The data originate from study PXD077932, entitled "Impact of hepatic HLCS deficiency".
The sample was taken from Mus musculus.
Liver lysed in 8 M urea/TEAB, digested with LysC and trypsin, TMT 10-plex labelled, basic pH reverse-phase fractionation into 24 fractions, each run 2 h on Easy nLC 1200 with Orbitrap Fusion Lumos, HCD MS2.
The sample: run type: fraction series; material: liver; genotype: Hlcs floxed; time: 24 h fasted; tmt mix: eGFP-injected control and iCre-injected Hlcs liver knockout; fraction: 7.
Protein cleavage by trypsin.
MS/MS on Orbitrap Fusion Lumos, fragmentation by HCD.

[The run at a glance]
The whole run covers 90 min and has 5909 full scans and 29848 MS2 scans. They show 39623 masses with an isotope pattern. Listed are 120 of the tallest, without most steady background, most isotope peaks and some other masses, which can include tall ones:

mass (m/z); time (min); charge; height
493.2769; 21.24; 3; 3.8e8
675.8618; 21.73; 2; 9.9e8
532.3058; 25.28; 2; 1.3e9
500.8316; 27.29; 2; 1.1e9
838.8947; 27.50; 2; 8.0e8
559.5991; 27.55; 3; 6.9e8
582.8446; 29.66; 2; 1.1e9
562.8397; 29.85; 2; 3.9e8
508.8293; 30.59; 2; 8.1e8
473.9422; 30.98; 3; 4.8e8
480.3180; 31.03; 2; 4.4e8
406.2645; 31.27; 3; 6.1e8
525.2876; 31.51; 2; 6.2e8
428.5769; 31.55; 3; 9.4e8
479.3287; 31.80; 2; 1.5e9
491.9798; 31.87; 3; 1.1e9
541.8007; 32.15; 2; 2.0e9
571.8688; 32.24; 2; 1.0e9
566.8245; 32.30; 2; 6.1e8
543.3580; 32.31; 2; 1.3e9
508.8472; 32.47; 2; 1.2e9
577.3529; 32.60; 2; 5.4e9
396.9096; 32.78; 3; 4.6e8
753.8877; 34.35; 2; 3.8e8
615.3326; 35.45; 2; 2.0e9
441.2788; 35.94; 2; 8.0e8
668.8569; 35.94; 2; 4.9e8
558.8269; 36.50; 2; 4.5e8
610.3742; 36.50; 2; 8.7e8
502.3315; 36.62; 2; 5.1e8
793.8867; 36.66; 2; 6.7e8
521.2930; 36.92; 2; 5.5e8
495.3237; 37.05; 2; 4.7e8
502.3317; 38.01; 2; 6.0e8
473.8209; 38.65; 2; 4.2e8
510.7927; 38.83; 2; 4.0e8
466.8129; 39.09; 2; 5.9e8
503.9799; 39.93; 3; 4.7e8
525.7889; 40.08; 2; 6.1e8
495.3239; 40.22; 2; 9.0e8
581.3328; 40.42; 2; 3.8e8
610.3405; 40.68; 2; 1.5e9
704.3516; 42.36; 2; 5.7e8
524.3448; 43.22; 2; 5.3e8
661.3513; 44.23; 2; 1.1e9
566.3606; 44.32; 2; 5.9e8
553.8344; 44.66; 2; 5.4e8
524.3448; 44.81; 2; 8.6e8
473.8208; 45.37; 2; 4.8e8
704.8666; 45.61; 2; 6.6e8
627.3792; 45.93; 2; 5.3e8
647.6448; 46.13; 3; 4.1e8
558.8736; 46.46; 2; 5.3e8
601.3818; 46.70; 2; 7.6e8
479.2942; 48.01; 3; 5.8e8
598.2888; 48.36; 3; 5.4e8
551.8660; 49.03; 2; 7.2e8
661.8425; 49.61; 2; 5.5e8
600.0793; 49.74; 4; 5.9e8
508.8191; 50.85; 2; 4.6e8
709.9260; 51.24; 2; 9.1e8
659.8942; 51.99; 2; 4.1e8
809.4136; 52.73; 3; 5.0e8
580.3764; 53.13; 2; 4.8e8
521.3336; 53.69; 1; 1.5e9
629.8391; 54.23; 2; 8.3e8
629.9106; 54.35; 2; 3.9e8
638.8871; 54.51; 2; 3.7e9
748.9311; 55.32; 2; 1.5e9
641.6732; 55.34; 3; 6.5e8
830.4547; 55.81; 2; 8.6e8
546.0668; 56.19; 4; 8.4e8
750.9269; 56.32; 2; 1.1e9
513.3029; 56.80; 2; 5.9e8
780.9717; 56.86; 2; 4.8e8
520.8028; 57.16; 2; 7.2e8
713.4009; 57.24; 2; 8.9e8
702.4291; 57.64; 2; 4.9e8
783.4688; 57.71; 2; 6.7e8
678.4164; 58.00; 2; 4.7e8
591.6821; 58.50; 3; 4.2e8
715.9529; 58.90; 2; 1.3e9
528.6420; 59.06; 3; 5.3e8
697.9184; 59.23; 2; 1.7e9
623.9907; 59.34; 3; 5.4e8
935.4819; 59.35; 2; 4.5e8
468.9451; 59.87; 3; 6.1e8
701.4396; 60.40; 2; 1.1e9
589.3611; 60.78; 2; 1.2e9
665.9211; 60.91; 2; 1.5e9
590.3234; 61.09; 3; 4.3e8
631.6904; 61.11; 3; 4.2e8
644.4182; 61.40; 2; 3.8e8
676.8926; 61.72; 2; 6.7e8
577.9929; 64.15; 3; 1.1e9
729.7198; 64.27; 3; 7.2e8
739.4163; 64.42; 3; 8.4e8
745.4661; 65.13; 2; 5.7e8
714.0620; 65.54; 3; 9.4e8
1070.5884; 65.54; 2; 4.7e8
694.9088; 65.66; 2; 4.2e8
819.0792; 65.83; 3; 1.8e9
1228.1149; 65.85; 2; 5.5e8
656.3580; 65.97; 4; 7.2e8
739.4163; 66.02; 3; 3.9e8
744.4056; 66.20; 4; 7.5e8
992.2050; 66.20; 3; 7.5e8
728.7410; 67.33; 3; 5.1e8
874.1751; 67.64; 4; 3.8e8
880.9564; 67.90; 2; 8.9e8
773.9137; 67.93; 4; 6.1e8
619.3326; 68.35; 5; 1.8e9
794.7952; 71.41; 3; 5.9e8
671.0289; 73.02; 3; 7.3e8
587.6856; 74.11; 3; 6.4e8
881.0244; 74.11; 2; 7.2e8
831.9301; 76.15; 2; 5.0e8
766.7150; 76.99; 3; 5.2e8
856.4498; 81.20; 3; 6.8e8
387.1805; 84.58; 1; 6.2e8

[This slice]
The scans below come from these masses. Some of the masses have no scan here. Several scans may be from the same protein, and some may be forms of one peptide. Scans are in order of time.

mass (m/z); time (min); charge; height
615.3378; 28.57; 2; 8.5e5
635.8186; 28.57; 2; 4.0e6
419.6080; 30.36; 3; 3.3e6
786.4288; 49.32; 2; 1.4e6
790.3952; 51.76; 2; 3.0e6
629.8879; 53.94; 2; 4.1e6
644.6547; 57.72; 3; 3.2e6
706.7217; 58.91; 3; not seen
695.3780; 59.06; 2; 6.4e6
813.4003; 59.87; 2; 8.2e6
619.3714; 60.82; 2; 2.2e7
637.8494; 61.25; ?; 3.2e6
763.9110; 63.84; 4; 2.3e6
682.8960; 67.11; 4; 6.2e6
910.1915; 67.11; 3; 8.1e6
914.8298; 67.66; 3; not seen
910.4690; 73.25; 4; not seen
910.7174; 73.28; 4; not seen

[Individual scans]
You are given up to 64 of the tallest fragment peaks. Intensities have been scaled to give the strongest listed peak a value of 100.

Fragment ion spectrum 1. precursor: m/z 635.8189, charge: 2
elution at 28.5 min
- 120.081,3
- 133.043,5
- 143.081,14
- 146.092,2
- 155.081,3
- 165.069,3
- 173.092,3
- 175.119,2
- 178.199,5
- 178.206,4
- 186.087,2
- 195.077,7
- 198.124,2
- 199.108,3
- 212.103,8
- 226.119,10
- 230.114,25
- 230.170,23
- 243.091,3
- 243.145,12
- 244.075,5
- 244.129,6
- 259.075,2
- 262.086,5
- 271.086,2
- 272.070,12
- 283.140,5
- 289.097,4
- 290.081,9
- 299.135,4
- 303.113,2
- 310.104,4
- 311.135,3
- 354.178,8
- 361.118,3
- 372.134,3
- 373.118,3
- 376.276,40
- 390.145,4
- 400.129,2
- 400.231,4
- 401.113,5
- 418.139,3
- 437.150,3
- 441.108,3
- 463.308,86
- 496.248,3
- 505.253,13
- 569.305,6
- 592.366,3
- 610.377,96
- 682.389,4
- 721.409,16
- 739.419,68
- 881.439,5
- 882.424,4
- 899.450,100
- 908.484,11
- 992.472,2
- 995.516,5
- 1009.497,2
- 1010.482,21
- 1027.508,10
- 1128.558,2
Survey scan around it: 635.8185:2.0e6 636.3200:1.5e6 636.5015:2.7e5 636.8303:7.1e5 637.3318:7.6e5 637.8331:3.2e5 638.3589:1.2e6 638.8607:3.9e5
What each peak is: 120.081 -> imm. F | 133.043 -> imm. C(cam) | 143.081 -> b2 | 155.081 -> int AT-H2O | 173.092 -> int AT | 212.103 -> int TQ-H2O | 226.119 -> b3-H2O | 230.114 -> int TQ | 230.170 -> whole tag | 244.129 -> b3 | 262.086 -> int C(+57.02)E-CO | 272.070 -> int C(+57.02)E-H2O | 289.097 -> int QC(+57.02) | 290.081 -> int C(+57.02)E | 354.178 -> b4-H2O | 372.134 -> int TQC(+57.02)-H2O | 376.276 -> y1 | 390.145 -> int TQC(+57.02) | 400.129 -> int QC(+57.02)E-H2O | 418.139 -> int QC(+57.02)E | 437.150 -> int C(+57.02)EF | 463.308 -> y2 | 505.253 -> y6-H2O++ | 592.366 -> y3-H2O | 610.377 -> y3 | 721.409 -> y4-H2O | 739.419 -> y4 | 881.439 -> y5-H2O | 882.424 -> y5-NH3 | 899.450 -> y5 | 1009.497 -> y6-H2O | 1010.482 -> y6-NH3 | 1027.508 -> y6 | 1128.558 -> y7
Proposed peptides: {"AATQC(+57.02)EFSK(+229.16)": 0.99}

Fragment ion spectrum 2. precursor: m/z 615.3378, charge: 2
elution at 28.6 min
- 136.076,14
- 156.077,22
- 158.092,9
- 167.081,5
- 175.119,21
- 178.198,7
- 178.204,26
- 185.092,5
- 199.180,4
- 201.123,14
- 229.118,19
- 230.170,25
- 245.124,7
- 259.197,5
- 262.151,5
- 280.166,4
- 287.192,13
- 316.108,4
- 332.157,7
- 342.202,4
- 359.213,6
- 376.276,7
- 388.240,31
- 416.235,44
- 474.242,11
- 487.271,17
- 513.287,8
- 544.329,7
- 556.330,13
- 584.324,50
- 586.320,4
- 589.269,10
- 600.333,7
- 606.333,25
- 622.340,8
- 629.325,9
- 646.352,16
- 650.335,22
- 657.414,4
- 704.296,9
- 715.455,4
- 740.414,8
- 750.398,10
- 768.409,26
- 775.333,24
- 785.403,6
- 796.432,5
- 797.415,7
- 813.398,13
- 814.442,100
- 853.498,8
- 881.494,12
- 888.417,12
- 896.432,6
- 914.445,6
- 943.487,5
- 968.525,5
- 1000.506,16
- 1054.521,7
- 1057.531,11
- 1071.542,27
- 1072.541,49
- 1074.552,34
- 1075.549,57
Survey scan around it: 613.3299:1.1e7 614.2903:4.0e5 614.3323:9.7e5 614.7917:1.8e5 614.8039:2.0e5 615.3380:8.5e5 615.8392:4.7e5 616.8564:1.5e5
What each peak is: 158.092 -> y1-NH3 | 167.081 -> int PS-H2O | 175.119 -> y1 | 185.092 -> int PS | 201.123 -> int SL | 230.170 -> whole tag | 245.124 -> y2-NH3 | 259.197 -> a1 | 262.151 -> y2 | 287.192 -> b1 | 332.157 -> y3-NH3 | 388.240 -> a2 | 416.235 -> b2 | 513.287 -> b3 | 556.330 -> a4 | 584.324 -> b4 | 606.333 -> precursor-H2O++ | 629.325 -> y6-NH3 | 646.352 -> y6 | 740.414 -> a6 | 750.398 -> b6-H2O | 768.409 -> b6 | 796.432 -> y8-H2O | 797.415 -> y8-NH3 | 814.442 -> y8 | 853.498 -> a7 | 881.494 -> b7 | 943.487 -> y9 | 968.525 -> b8
Proposed peptides: {"(+229.16)-GEPAPSLSSR": 0.99}

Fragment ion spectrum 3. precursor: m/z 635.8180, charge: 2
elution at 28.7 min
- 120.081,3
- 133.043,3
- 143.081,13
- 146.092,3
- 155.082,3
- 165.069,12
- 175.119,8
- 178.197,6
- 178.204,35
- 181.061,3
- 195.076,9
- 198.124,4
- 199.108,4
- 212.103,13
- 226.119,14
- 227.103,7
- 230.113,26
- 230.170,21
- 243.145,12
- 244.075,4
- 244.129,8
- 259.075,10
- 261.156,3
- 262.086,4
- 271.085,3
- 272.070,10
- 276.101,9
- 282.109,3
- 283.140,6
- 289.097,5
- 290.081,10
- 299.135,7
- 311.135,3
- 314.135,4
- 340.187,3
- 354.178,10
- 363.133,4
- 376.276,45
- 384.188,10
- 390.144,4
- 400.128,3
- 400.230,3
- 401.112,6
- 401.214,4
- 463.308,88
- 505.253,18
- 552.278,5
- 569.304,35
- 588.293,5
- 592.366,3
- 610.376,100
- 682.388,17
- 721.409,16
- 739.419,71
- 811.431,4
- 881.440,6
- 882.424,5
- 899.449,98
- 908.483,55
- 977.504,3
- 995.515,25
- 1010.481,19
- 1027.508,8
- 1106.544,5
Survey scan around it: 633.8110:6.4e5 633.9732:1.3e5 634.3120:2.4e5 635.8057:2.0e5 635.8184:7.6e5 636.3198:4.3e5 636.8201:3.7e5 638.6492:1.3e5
The same precursor as scan 1 and at about the same time. The peaks in common include scan 1's b2, b3, y1, y2, y3, y4, y5 and y6.
What each peak is: 120.081 -> imm. F | 133.043 -> imm. C(cam) | 143.081 -> b2 | 212.103 -> int TQ-H2O | 226.119 -> b3-H2O | 230.113 -> int TQ | 230.170 -> whole tag | 244.129 -> b3 | 262.086 -> int C(+57.02)E-CO | 272.070 -> int C(+57.02)E-H2O | 289.097 -> int QC(+57.02) | 290.081 -> int C(+57.02)E | 354.178 -> b4-H2O | 376.276 -> y1 | 390.144 -> int TQC(+57.02) | 463.308 -> y2 | 505.253 -> y6-H2O++ | 592.366 -> y3-H2O | 610.376 -> y3 | 721.409 -> y4-H2O | 739.419 -> y4 | 881.440 -> y5-H2O | 882.424 -> y5-NH3 | 899.449 -> y5 | 1010.481 -> y6-NH3 | 1027.508 -> y6
Proposed peptides: {"AATQC(+57.02)EFSK(+229.16)": 0.99}

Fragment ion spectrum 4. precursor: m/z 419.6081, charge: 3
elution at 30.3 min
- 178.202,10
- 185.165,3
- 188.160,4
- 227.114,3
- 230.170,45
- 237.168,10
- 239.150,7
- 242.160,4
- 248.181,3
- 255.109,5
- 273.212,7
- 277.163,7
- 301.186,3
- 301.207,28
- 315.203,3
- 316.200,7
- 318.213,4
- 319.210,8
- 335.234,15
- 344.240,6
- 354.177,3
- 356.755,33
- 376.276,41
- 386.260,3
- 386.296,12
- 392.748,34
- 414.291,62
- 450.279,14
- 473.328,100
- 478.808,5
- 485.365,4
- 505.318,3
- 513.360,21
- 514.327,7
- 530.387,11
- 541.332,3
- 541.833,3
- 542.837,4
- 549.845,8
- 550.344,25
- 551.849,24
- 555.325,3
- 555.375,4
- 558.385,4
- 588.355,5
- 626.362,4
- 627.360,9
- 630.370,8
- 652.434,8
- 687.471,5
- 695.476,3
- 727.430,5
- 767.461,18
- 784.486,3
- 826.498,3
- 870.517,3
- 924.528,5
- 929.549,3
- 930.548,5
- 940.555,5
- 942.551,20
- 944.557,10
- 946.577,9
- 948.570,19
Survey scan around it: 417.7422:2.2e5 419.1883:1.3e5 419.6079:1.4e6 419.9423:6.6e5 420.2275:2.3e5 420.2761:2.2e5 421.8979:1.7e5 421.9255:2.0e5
What each peak is: 230.170 -> whole tag | 237.168 -> y2++ | 273.212 -> a1 | 301.207 -> b1 | 335.234 -> b4++ | 376.276 -> y1 | 386.296 -> a2 | 392.748 -> b5++ | 414.291 -> b2 | 473.328 -> y2 | 478.808 -> y6++ | 485.365 -> a3 | 513.360 -> b3 | 588.355 -> y3 | 652.434 -> b4-NH3 | 727.430 -> y4-NH3 | 767.461 -> b5-NH3 | 784.486 -> b5 | 826.498 -> y5-NH3
Proposed peptides: {"(+229.16)-AIVRDPK(+229.16)": 0.99}

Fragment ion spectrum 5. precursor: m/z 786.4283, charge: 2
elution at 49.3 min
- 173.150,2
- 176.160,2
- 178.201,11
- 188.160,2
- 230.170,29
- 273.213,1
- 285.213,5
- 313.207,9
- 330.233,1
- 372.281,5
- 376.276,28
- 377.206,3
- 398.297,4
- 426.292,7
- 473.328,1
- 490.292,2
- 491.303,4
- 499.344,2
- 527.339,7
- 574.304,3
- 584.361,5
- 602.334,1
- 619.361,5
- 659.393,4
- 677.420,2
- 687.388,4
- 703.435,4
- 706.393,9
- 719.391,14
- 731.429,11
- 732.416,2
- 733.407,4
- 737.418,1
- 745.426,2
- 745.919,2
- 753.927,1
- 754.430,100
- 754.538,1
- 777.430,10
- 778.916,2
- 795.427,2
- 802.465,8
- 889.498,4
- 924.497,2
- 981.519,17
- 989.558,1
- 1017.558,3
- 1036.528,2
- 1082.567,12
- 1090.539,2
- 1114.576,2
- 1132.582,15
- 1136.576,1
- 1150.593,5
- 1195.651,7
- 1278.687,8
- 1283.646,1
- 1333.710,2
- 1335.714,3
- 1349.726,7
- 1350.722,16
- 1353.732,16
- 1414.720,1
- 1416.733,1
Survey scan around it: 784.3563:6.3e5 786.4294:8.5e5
What each peak is: 230.170 -> whole tag | 376.276 -> y1 | 377.206 -> b1 | 426.292 -> b2-CH4SO | 490.292 -> b2 | 491.303 -> y2 | 527.339 -> b3-CH4SO | 584.361 -> b4-CH4SO | 602.334 -> y3-NH3 | 619.361 -> y3 | 706.393 -> y4 | 731.429 -> b5-CH4SO | 754.430 -> precursor-CH4SO++ | 777.430 -> y5 | 795.427 -> b5 | 802.465 -> b6-CH4SO | 889.498 -> b7-CH4SO | 924.497 -> y6 | 981.519 -> y7 | 1017.558 -> b8-CH4SO | 1082.567 -> y8 | 1132.582 -> b9-CH4SO | 1195.651 -> y9
Proposed peptides: {"(+229.16)-M(+15.99)LTGFASQDK(+229.16)": 0.99}

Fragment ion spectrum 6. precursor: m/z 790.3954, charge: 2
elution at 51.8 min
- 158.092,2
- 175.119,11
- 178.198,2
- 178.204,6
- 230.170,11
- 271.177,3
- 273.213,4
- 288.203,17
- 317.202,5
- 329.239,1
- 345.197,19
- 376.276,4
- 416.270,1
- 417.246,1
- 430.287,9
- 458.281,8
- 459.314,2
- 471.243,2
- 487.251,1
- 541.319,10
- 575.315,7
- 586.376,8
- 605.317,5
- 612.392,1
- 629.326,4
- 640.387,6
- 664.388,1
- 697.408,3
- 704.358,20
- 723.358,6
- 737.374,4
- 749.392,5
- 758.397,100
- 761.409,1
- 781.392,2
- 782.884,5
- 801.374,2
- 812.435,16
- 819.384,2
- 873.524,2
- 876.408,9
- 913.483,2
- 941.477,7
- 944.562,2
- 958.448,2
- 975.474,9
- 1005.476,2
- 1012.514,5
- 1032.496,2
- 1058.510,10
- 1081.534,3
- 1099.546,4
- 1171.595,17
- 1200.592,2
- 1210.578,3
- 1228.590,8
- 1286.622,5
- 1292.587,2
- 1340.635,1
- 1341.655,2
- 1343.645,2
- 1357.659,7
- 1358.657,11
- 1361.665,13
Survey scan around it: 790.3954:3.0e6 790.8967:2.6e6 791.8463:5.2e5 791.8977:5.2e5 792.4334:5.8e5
What each peak is: 158.092 -> y1-NH3 | 175.119 -> y1 | 230.170 -> whole tag | 271.177 -> y2-NH3 | 288.203 -> y2 | 317.202 -> a1 | 345.197 -> b1 | 417.246 -> y3 | 430.287 -> a2 | 458.281 -> b2 | 487.251 -> y4-NH3 | 541.319 -> b3-CH4SO | 575.315 -> y5 | 605.317 -> b3 | 640.387 -> b4-CH4SO | 697.408 -> b5-CH4SO | 704.358 -> y6 | 758.397 -> precursor-CH4SO++ | 761.409 -> b5 | 781.392 -> precursor-H2O++ | 801.374 -> y7-H2O | 812.435 -> b6-CH4SO | 819.384 -> y7 | 876.408 -> y8 | 941.477 -> b7-CH4SO | 958.448 -> y9-NH3 | 975.474 -> y9 | 1005.476 -> b7 | 1012.514 -> b8-CH4SO | 1058.510 -> b8-H2O | 1099.546 -> b9-CH4SO | 1171.595 -> y11-CH4SO | 1228.590 -> b10-CH4SO | 1292.587 -> b10
Proposed peptides: {"(+229.16)-DLM(+15.99)VGDEASELR": 0.99}

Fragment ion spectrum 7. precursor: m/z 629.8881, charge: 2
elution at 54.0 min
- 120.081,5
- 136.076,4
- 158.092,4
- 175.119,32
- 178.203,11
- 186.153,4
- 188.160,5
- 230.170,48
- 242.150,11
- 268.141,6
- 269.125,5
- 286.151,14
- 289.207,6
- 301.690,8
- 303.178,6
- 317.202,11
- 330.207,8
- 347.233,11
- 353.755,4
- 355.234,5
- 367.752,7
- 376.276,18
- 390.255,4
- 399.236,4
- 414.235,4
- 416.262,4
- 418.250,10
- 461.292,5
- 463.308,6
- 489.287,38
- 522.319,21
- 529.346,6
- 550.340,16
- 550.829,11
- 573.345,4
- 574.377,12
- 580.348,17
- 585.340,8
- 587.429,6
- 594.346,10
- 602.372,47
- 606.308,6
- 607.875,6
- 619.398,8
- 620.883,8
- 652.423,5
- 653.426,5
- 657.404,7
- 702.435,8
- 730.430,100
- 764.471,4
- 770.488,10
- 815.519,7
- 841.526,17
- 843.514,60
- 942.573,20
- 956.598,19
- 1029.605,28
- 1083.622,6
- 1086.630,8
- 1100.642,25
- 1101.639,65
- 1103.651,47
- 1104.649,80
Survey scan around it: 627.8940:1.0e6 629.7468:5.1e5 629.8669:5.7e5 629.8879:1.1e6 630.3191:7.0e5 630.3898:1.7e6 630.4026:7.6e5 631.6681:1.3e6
What each peak is: 158.092 -> y1-NH3 | 175.119 -> y1 | 230.170 -> whole tag | 242.150 -> int LQ | 286.151 -> y2-NH3 | 289.207 -> a1 | 303.178 -> y2 | 317.202 -> b1 | 355.234 -> int LQL | 390.255 -> a2 | 399.236 -> y3-NH3 | 414.235 -> int TALQ | 416.262 -> y3 | 418.250 -> b2 | 461.292 -> a3 | 489.287 -> b3 | 529.346 -> y4 | 574.377 -> a4 | 602.372 -> b4 | 620.883 -> precursor-H2O++ | 657.404 -> y5 | 702.435 -> a5 | 730.430 -> b5 | 770.488 -> y6 | 815.519 -> a6 | 841.526 -> y7 | 843.514 -> b6 | 942.573 -> y8 | 956.598 -> b7
Proposed peptides: {"(+229.16)-STALQLIQR": 0.99}

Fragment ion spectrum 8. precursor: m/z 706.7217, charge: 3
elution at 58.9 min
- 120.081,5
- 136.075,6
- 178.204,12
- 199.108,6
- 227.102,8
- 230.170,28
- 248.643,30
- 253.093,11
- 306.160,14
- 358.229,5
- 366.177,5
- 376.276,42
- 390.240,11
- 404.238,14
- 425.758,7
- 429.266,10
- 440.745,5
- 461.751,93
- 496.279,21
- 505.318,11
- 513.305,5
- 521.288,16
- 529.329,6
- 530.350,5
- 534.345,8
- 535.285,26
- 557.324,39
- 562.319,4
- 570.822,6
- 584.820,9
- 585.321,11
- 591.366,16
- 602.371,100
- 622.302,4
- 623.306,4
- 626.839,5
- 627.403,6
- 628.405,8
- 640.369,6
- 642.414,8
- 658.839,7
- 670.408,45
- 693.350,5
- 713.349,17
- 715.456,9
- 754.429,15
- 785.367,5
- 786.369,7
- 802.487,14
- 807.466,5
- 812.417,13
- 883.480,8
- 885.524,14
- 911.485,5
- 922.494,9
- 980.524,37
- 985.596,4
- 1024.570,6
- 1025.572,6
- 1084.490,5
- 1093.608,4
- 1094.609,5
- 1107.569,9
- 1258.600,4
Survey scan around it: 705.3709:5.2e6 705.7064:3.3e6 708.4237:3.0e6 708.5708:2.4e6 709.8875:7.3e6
What each peak is: 120.081 -> imm. F | 199.108 -> int PE-CO | 227.102 -> int PE | 230.170 -> whole tag | 253.093 -> int HD | 358.229 -> b1 | 366.177 -> int LHD | 376.276 -> y1 | 404.238 -> b5++ | 429.266 -> b2 | 461.751 -> b6++ | 505.318 -> y2 | 529.329 -> a3 | 535.285 -> b7++ | 557.324 -> b3 | 584.820 -> b8++ | 585.321 -> b8++ M+1 | 602.371 -> y3 | 642.414 -> a4 | 670.408 -> b4 | 715.456 -> y4 | 802.487 -> y5 | 807.466 -> b5 | 885.524 -> y6-CH4SO | 922.494 -> b6
Proposed peptides: {"(+229.16)-QAQLHDFVM(+15.99)SLPEK(+229.16) via the M+1 peak": 0.99}

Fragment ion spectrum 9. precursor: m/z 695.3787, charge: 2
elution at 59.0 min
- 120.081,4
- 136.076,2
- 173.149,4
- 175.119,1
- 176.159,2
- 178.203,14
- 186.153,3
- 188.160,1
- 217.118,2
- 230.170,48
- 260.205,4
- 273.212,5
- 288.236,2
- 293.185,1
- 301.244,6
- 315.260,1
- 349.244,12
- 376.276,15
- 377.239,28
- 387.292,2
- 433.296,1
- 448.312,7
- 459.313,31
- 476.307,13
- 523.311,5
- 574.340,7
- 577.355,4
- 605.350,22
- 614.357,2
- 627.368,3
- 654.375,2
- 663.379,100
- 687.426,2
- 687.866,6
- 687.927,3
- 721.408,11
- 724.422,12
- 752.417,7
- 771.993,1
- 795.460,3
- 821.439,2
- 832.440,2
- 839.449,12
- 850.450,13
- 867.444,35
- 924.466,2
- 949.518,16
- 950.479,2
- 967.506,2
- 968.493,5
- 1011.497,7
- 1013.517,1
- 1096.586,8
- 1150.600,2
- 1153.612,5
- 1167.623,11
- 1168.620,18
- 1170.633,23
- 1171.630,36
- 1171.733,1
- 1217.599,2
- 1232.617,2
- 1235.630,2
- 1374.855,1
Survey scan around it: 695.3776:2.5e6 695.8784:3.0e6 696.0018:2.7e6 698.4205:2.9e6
What each peak is: 120.081 -> imm. F | 230.170 -> whole tag | 349.244 -> a1 | 376.276 -> y1 | 377.239 -> b1 | 448.312 -> a2 | 459.313 -> y2-CH4SO | 476.307 -> b2 | 523.311 -> y2 | 574.340 -> y3-CH4SO | 577.355 -> a3 | 605.350 -> b3 | 663.379 -> precursor-CH4SO++ | 721.408 -> y4-CH4SO | 724.422 -> a4 | 752.417 -> b4 | 839.449 -> a5 | 850.450 -> y5-CH4SO | 867.444 -> b5 | 949.518 -> y6-CH4SO | 950.479 -> b6-CH4SO | 1013.517 -> y6
Proposed peptides: {"(+229.16)-FVEFDM(+15.99)K(+229.16)": 0.99}

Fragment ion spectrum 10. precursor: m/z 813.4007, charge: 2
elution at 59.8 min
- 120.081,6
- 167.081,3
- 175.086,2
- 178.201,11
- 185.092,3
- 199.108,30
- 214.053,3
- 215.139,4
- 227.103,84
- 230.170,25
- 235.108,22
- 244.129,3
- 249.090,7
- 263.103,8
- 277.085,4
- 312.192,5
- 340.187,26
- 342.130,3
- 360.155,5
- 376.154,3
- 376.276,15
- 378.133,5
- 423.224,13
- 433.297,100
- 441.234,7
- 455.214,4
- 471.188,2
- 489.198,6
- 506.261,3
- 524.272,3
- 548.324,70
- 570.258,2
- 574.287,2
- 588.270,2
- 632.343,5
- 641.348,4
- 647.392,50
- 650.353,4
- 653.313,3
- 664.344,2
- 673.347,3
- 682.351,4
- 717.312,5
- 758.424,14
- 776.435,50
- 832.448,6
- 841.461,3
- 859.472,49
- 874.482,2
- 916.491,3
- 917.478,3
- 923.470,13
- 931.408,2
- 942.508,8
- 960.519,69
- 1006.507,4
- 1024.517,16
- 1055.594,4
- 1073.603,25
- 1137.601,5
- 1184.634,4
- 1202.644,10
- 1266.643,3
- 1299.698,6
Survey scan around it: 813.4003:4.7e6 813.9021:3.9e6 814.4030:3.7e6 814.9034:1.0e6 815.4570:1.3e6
What each peak is: 120.081 -> imm. F | 199.108 -> int PE-CO | 215.139 -> int LT | 227.103 -> int PE | 230.170 -> whole tag | 235.108 -> a2 | 249.090 -> int TM(+15.99) | 263.103 -> b2 | 277.085 -> int M(+15.99)E | 340.187 -> int PEL | 360.155 -> b3 | 376.154 -> int M(+15.99)EV | 376.276 -> y1 | 378.133 -> int TM(+15.99)E | 433.297 -> y2 | 441.234 -> int PELT | 471.188 -> b4-H2O | 489.198 -> b4 | 548.324 -> y3 | 588.270 -> int PELTM(+15.99) | 647.392 -> y4 | 650.353 -> y10-CH4SO++ | 673.347 -> y10-H2O++ | 682.351 -> y10++ | 717.312 -> int PELTM(+15.99)E | 758.424 -> y5-H2O | 776.435 -> y5 | 859.472 -> y6-CH4SO | 923.470 -> y6 | 960.519 -> y7-CH4SO | 1006.507 -> y7-H2O | 1024.517 -> y7 | 1073.603 -> y8-CH4SO | 1137.601 -> y8 | 1202.644 -> y9-CH4SO | 1266.643 -> y9 | 1299.698 -> y10-CH4SO
Proposed peptides: {"DFPELTM(+15.99)EVDGK(+229.16)": 0.99}

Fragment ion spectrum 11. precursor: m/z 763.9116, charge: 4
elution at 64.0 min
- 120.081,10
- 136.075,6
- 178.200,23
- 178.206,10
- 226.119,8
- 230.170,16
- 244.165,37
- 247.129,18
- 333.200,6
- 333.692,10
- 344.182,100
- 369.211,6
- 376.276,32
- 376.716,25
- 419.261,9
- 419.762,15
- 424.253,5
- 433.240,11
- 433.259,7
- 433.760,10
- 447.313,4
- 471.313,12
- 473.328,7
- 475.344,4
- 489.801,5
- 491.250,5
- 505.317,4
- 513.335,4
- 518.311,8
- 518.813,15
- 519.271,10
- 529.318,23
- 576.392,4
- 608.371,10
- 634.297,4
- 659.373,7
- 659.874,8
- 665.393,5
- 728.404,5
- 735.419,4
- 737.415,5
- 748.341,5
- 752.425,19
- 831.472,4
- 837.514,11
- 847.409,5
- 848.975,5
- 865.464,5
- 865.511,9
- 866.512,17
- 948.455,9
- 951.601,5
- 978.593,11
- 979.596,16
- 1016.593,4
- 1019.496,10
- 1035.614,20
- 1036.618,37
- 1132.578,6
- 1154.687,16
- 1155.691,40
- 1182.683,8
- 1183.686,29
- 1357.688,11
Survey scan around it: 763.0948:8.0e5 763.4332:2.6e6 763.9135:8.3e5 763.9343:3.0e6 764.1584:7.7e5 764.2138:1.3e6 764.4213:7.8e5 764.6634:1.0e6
What each peak is: 230.170 -> whole tag | 333.692 -> b4++ | 369.211 -> b5++ | 433.240 -> b6++ | 519.271 -> y4 | 529.318 -> b3 | 634.297 -> y5 | 659.373 -> b10++ | 659.874 -> b10++ M+1 | 737.415 -> b5 | 748.341 -> y6 | 847.409 -> y7 | 948.455 -> y8 | 1019.496 -> y9 | 1132.578 -> y10 | 1357.688 -> y12
Proposed peptides: {"(+229.16)-ALDHAQPLLEHLQPQLATVNDLAC(+57.02)R": 0.99}

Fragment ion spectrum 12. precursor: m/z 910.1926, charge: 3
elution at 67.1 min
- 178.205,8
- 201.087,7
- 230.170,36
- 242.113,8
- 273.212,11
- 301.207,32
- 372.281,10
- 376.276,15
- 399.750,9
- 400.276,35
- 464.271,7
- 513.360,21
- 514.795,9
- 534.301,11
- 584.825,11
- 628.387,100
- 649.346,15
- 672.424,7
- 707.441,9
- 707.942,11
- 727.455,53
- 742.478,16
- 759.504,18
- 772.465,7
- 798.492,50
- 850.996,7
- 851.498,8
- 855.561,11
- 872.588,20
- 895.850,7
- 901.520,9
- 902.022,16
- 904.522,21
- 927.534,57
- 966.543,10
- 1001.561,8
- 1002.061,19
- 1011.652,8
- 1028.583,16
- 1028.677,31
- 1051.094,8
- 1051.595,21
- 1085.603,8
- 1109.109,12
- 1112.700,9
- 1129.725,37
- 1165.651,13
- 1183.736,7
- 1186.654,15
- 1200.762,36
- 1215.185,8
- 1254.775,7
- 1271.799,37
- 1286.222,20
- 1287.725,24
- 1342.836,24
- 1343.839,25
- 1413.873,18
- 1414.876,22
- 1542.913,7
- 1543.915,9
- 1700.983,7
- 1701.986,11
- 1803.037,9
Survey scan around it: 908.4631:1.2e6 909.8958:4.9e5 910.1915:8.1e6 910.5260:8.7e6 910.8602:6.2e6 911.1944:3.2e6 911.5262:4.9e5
What each peak is: 201.087 -> int AE | 230.170 -> whole tag | 273.212 -> a1 | 301.207 -> b1 | 372.281 -> a2 | 376.276 -> y1 | 400.276 -> b2 | 513.360 -> b3 | 628.387 -> b4 | 707.441 -> y13++ | 707.942 -> y13++ M+1 | 727.455 -> b5 | 742.478 -> y5-NH3 | 759.504 -> y5 | 798.492 -> b6 | 850.996 -> y16++ | 851.498 -> y16++ M+1 | 855.561 -> y6-NH3 | 872.588 -> y6 | 901.520 -> y17++ | 902.022 -> y17++ M+1 | 904.522 -> precursor-NH3+++ | 927.534 -> b7 | 1001.561 -> y19++ | 1002.061 -> y19++ M+1 | 1011.652 -> y8-NH3 | 1028.583 -> b8 | 1028.677 -> y8 | 1051.094 -> y20++ | 1085.603 -> b9 | 1112.700 -> y9-NH3 | 1129.725 -> y9 | 1183.736 -> y10-NH3 | 1186.654 -> b10 | 1200.762 -> y10 | 1254.775 -> y11-NH3 | 1271.799 -> y11 | 1342.836 -> y12 | 1343.839 -> y12 M+1 | 1413.873 -> y13 | 1414.876 -> y13 M+1 | 1542.913 -> y14 | 1543.915 -> y14 M+1 | 1700.983 -> y16 | 1701.986 -> y16 M+1
Proposed peptides: {"(+229.16)-AVLDVAETGTEAAAATGVIGGIRK(+229.16)": 0.99}

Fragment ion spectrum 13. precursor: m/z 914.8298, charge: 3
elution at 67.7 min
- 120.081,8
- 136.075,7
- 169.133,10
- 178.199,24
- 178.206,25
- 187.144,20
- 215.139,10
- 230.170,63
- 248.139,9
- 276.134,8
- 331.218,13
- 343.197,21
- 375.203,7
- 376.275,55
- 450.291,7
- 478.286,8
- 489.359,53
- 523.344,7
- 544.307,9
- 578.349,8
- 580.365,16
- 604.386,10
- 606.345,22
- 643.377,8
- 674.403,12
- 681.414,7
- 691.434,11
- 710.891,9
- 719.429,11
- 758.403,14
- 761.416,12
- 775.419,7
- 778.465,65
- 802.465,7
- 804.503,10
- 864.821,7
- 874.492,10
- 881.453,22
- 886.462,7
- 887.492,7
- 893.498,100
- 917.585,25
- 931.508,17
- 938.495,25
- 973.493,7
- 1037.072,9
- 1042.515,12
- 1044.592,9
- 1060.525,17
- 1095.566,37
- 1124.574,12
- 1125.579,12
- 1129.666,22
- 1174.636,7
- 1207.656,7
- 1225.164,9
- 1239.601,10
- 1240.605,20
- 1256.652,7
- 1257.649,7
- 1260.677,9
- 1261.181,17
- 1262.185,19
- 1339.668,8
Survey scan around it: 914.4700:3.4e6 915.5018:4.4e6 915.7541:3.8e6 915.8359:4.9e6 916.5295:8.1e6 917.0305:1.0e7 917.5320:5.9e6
What each peak is: 120.081 -> imm. F | 136.075 -> imm. Y | 230.170 -> whole tag | 331.218 -> b1 | 376.275 -> y1 | 450.291 -> a2 | 478.286 -> b2 | 489.359 -> y2 | 578.349 -> a3 | 604.386 -> y3 | 606.345 -> b3 | 691.434 -> a4 | 719.429 -> b4 | 802.465 -> b5-CH4SO | 804.503 -> y5 | 874.492 -> y13++ | 893.498 -> precursor-CH4SO+++ | 917.585 -> y6 | 931.508 -> b6-CH4SO | 1044.592 -> b7-CH4SO | 1129.666 -> y8 | 1207.656 -> b8-CH4SO
Proposed peptides: {"(+229.16)-TFQLM(+15.99)ELYGREPDLSLDIK(+229.16)": 0.99}

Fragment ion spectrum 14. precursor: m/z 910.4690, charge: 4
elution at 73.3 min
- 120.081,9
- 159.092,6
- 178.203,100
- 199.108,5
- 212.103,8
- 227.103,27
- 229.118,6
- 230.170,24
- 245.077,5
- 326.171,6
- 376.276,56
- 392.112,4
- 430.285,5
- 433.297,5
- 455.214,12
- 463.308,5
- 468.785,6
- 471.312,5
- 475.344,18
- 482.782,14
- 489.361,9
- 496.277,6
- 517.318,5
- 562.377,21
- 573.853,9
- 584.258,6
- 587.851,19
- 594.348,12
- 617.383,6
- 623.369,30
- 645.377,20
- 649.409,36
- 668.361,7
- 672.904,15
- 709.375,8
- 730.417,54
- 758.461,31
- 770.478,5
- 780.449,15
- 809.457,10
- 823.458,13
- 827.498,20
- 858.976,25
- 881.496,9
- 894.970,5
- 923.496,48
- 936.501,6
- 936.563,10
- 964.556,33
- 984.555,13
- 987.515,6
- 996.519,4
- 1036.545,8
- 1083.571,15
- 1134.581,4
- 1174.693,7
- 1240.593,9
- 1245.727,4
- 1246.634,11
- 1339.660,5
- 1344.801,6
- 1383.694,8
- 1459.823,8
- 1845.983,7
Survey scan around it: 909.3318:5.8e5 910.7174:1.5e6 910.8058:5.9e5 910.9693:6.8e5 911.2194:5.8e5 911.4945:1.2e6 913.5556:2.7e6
What each peak is: 159.092 -> imm. W | 199.108 -> int EP-CO | 227.103 -> int EP | 229.118 -> int EV | 230.170 -> whole tag | 245.077 -> int DE | 326.171 -> int PEV | 376.276 -> y1 | 455.214 -> int EPEV | 471.312 -> b2 | 475.344 -> y2 | 482.782 -> b6++ | 496.277 -> int PIAVD | 562.377 -> y3 | 587.851 -> b8++ | 623.369 -> b9++ | 649.409 -> y4 | 672.904 -> b10++ | 730.417 -> b11++ | 770.478 -> b4 | 780.449 -> y5 | 823.458 -> b12++ | 827.498 -> b5 | 858.976 -> b13++ | 881.496 -> y6 | 923.496 -> b14++ | 936.563 -> a6 | 964.556 -> b6 | 996.519 -> y7 | 1036.545 -> b16++ | 1174.693 -> b8 | 1240.593 -> y9 | 1245.727 -> b9 | 1339.660 -> y10 | 1344.801 -> b10 | 1459.823 -> b11 | 1845.983 -> b14
Proposed peptides: {"(+229.16)-IQLWGHPIAVDWAEPEVEVDEDTMSSVK(+229.16)": 0.99}

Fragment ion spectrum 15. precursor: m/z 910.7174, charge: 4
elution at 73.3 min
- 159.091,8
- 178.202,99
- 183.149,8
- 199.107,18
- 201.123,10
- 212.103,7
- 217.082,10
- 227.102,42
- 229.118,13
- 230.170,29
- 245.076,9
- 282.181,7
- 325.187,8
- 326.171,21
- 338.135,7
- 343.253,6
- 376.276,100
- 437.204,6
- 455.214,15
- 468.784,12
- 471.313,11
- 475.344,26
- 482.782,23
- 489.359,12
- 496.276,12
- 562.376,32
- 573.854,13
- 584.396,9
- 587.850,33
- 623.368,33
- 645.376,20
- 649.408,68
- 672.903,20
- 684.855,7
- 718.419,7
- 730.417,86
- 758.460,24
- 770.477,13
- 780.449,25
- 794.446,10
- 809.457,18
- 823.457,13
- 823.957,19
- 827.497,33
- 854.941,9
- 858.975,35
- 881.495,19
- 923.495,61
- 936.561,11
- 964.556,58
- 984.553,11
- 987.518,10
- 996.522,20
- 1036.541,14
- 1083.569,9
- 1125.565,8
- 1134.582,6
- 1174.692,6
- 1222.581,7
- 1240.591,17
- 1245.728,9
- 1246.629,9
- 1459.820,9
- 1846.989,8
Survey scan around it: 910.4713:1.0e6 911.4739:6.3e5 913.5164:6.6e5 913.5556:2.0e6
What each peak is: 159.091 -> imm. W | 199.107 -> int EP-CO | 201.123 -> int EV-CO | 217.082 -> int DT | 227.102 -> int EP | 229.118 -> int EV | 230.170 -> whole tag | 245.076 -> int DE | 282.181 -> int PIA | 326.171 -> int PEV | 343.253 -> b1 | 376.276 -> y1 | 455.214 -> int EPEV | 471.313 -> b2 | 475.344 -> y2 | 482.782 -> b6++ | 496.276 -> int PIAVD | 562.376 -> y3 | 584.396 -> b3 | 587.850 -> b8++ | 623.368 -> b9++ | 649.408 -> y4 | 672.903 -> b10++ | 730.417 -> b11++ | 770.477 -> b4 | 780.449 -> y5 | 823.457 -> b12++ | 823.957 -> b12++ M+1 | 827.497 -> b5 | 858.975 -> b13++ | 881.495 -> y6 | 923.495 -> b14++ | 936.561 -> a6 | 964.556 -> b6 | 996.522 -> y7 | 1036.541 -> b16++ | 1125.565 -> y8 | 1174.692 -> b8 | 1222.581 -> y9-H2O | 1240.591 -> y9 | 1245.728 -> b9 | 1459.820 -> b11
Proposed peptides: {"(+229.16)-IQLWGHPIAVDWAEPEVEVDEDTMSSVK(+229.16) via the M+1 peak": 0.99}

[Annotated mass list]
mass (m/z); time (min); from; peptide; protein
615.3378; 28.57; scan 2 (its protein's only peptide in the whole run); (+229.16)-GEPAPSLSSR; Zfp36l1 (rests on one peptide)
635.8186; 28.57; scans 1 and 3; AATQC(+57.02)EFSK(+229.16); Dcun1d2 (or a close relative)
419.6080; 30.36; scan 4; (+229.16)-AIVRDPK(+229.16); Abcb11
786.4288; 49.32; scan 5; (+229.16)-M(+15.99)LTGFASQDK(+229.16); Abcb11
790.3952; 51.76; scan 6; (+229.16)-DLM(+15.99)VGDEASELR; Actr2
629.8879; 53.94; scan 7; (+229.16)-STALQLIQR; Abcb11
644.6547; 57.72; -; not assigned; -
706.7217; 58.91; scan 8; (+229.16)-QAQLHDFVM(+15.99)SLPEK(+229.16) via the M+1 peak; Abcb11
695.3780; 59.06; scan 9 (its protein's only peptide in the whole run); (+229.16)-FVEFDM(+15.99)K(+229.16); Lims1 (or a close relative) (rests on one peptide)
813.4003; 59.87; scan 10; DFPELTM(+15.99)EVDGK(+229.16); Atp6v1a
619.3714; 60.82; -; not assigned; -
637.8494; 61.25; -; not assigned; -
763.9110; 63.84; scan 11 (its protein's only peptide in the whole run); (+229.16)-ALDHAQPLLEHLQPQLATVNDLAC(+57.02)R; Plin5 (rests on one peptide)
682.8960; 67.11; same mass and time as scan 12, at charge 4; (+229.16)-AVLDVAETGTEAAAATGVIGGIRK(+229.16); Serpina3k
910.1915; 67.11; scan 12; (+229.16)-AVLDVAETGTEAAAATGVIGGIRK(+229.16); Serpina3k
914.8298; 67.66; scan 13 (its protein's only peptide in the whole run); (+229.16)-TFQLM(+15.99)ELYGREPDLSLDIK(+229.16); Mup3 (rests on one peptide)
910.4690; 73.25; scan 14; (+229.16)-IQLWGHPIAVDWAEPEVEVDEDTMSSVK(+229.16); A1cf
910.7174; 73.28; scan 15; (+229.16)-IQLWGHPIAVDWAEPEVEVDEDTMSSVK(+229.16) via the M+1 peak; A1cf

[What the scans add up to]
- Scans 4, 5, 7 and 8: 4 peptides of Bile salt export pump (Abcb11, Q9QY30). These scans cover residues 462-470, 921-930, 1194-1207 and 1232-1238 of its 1321 residues.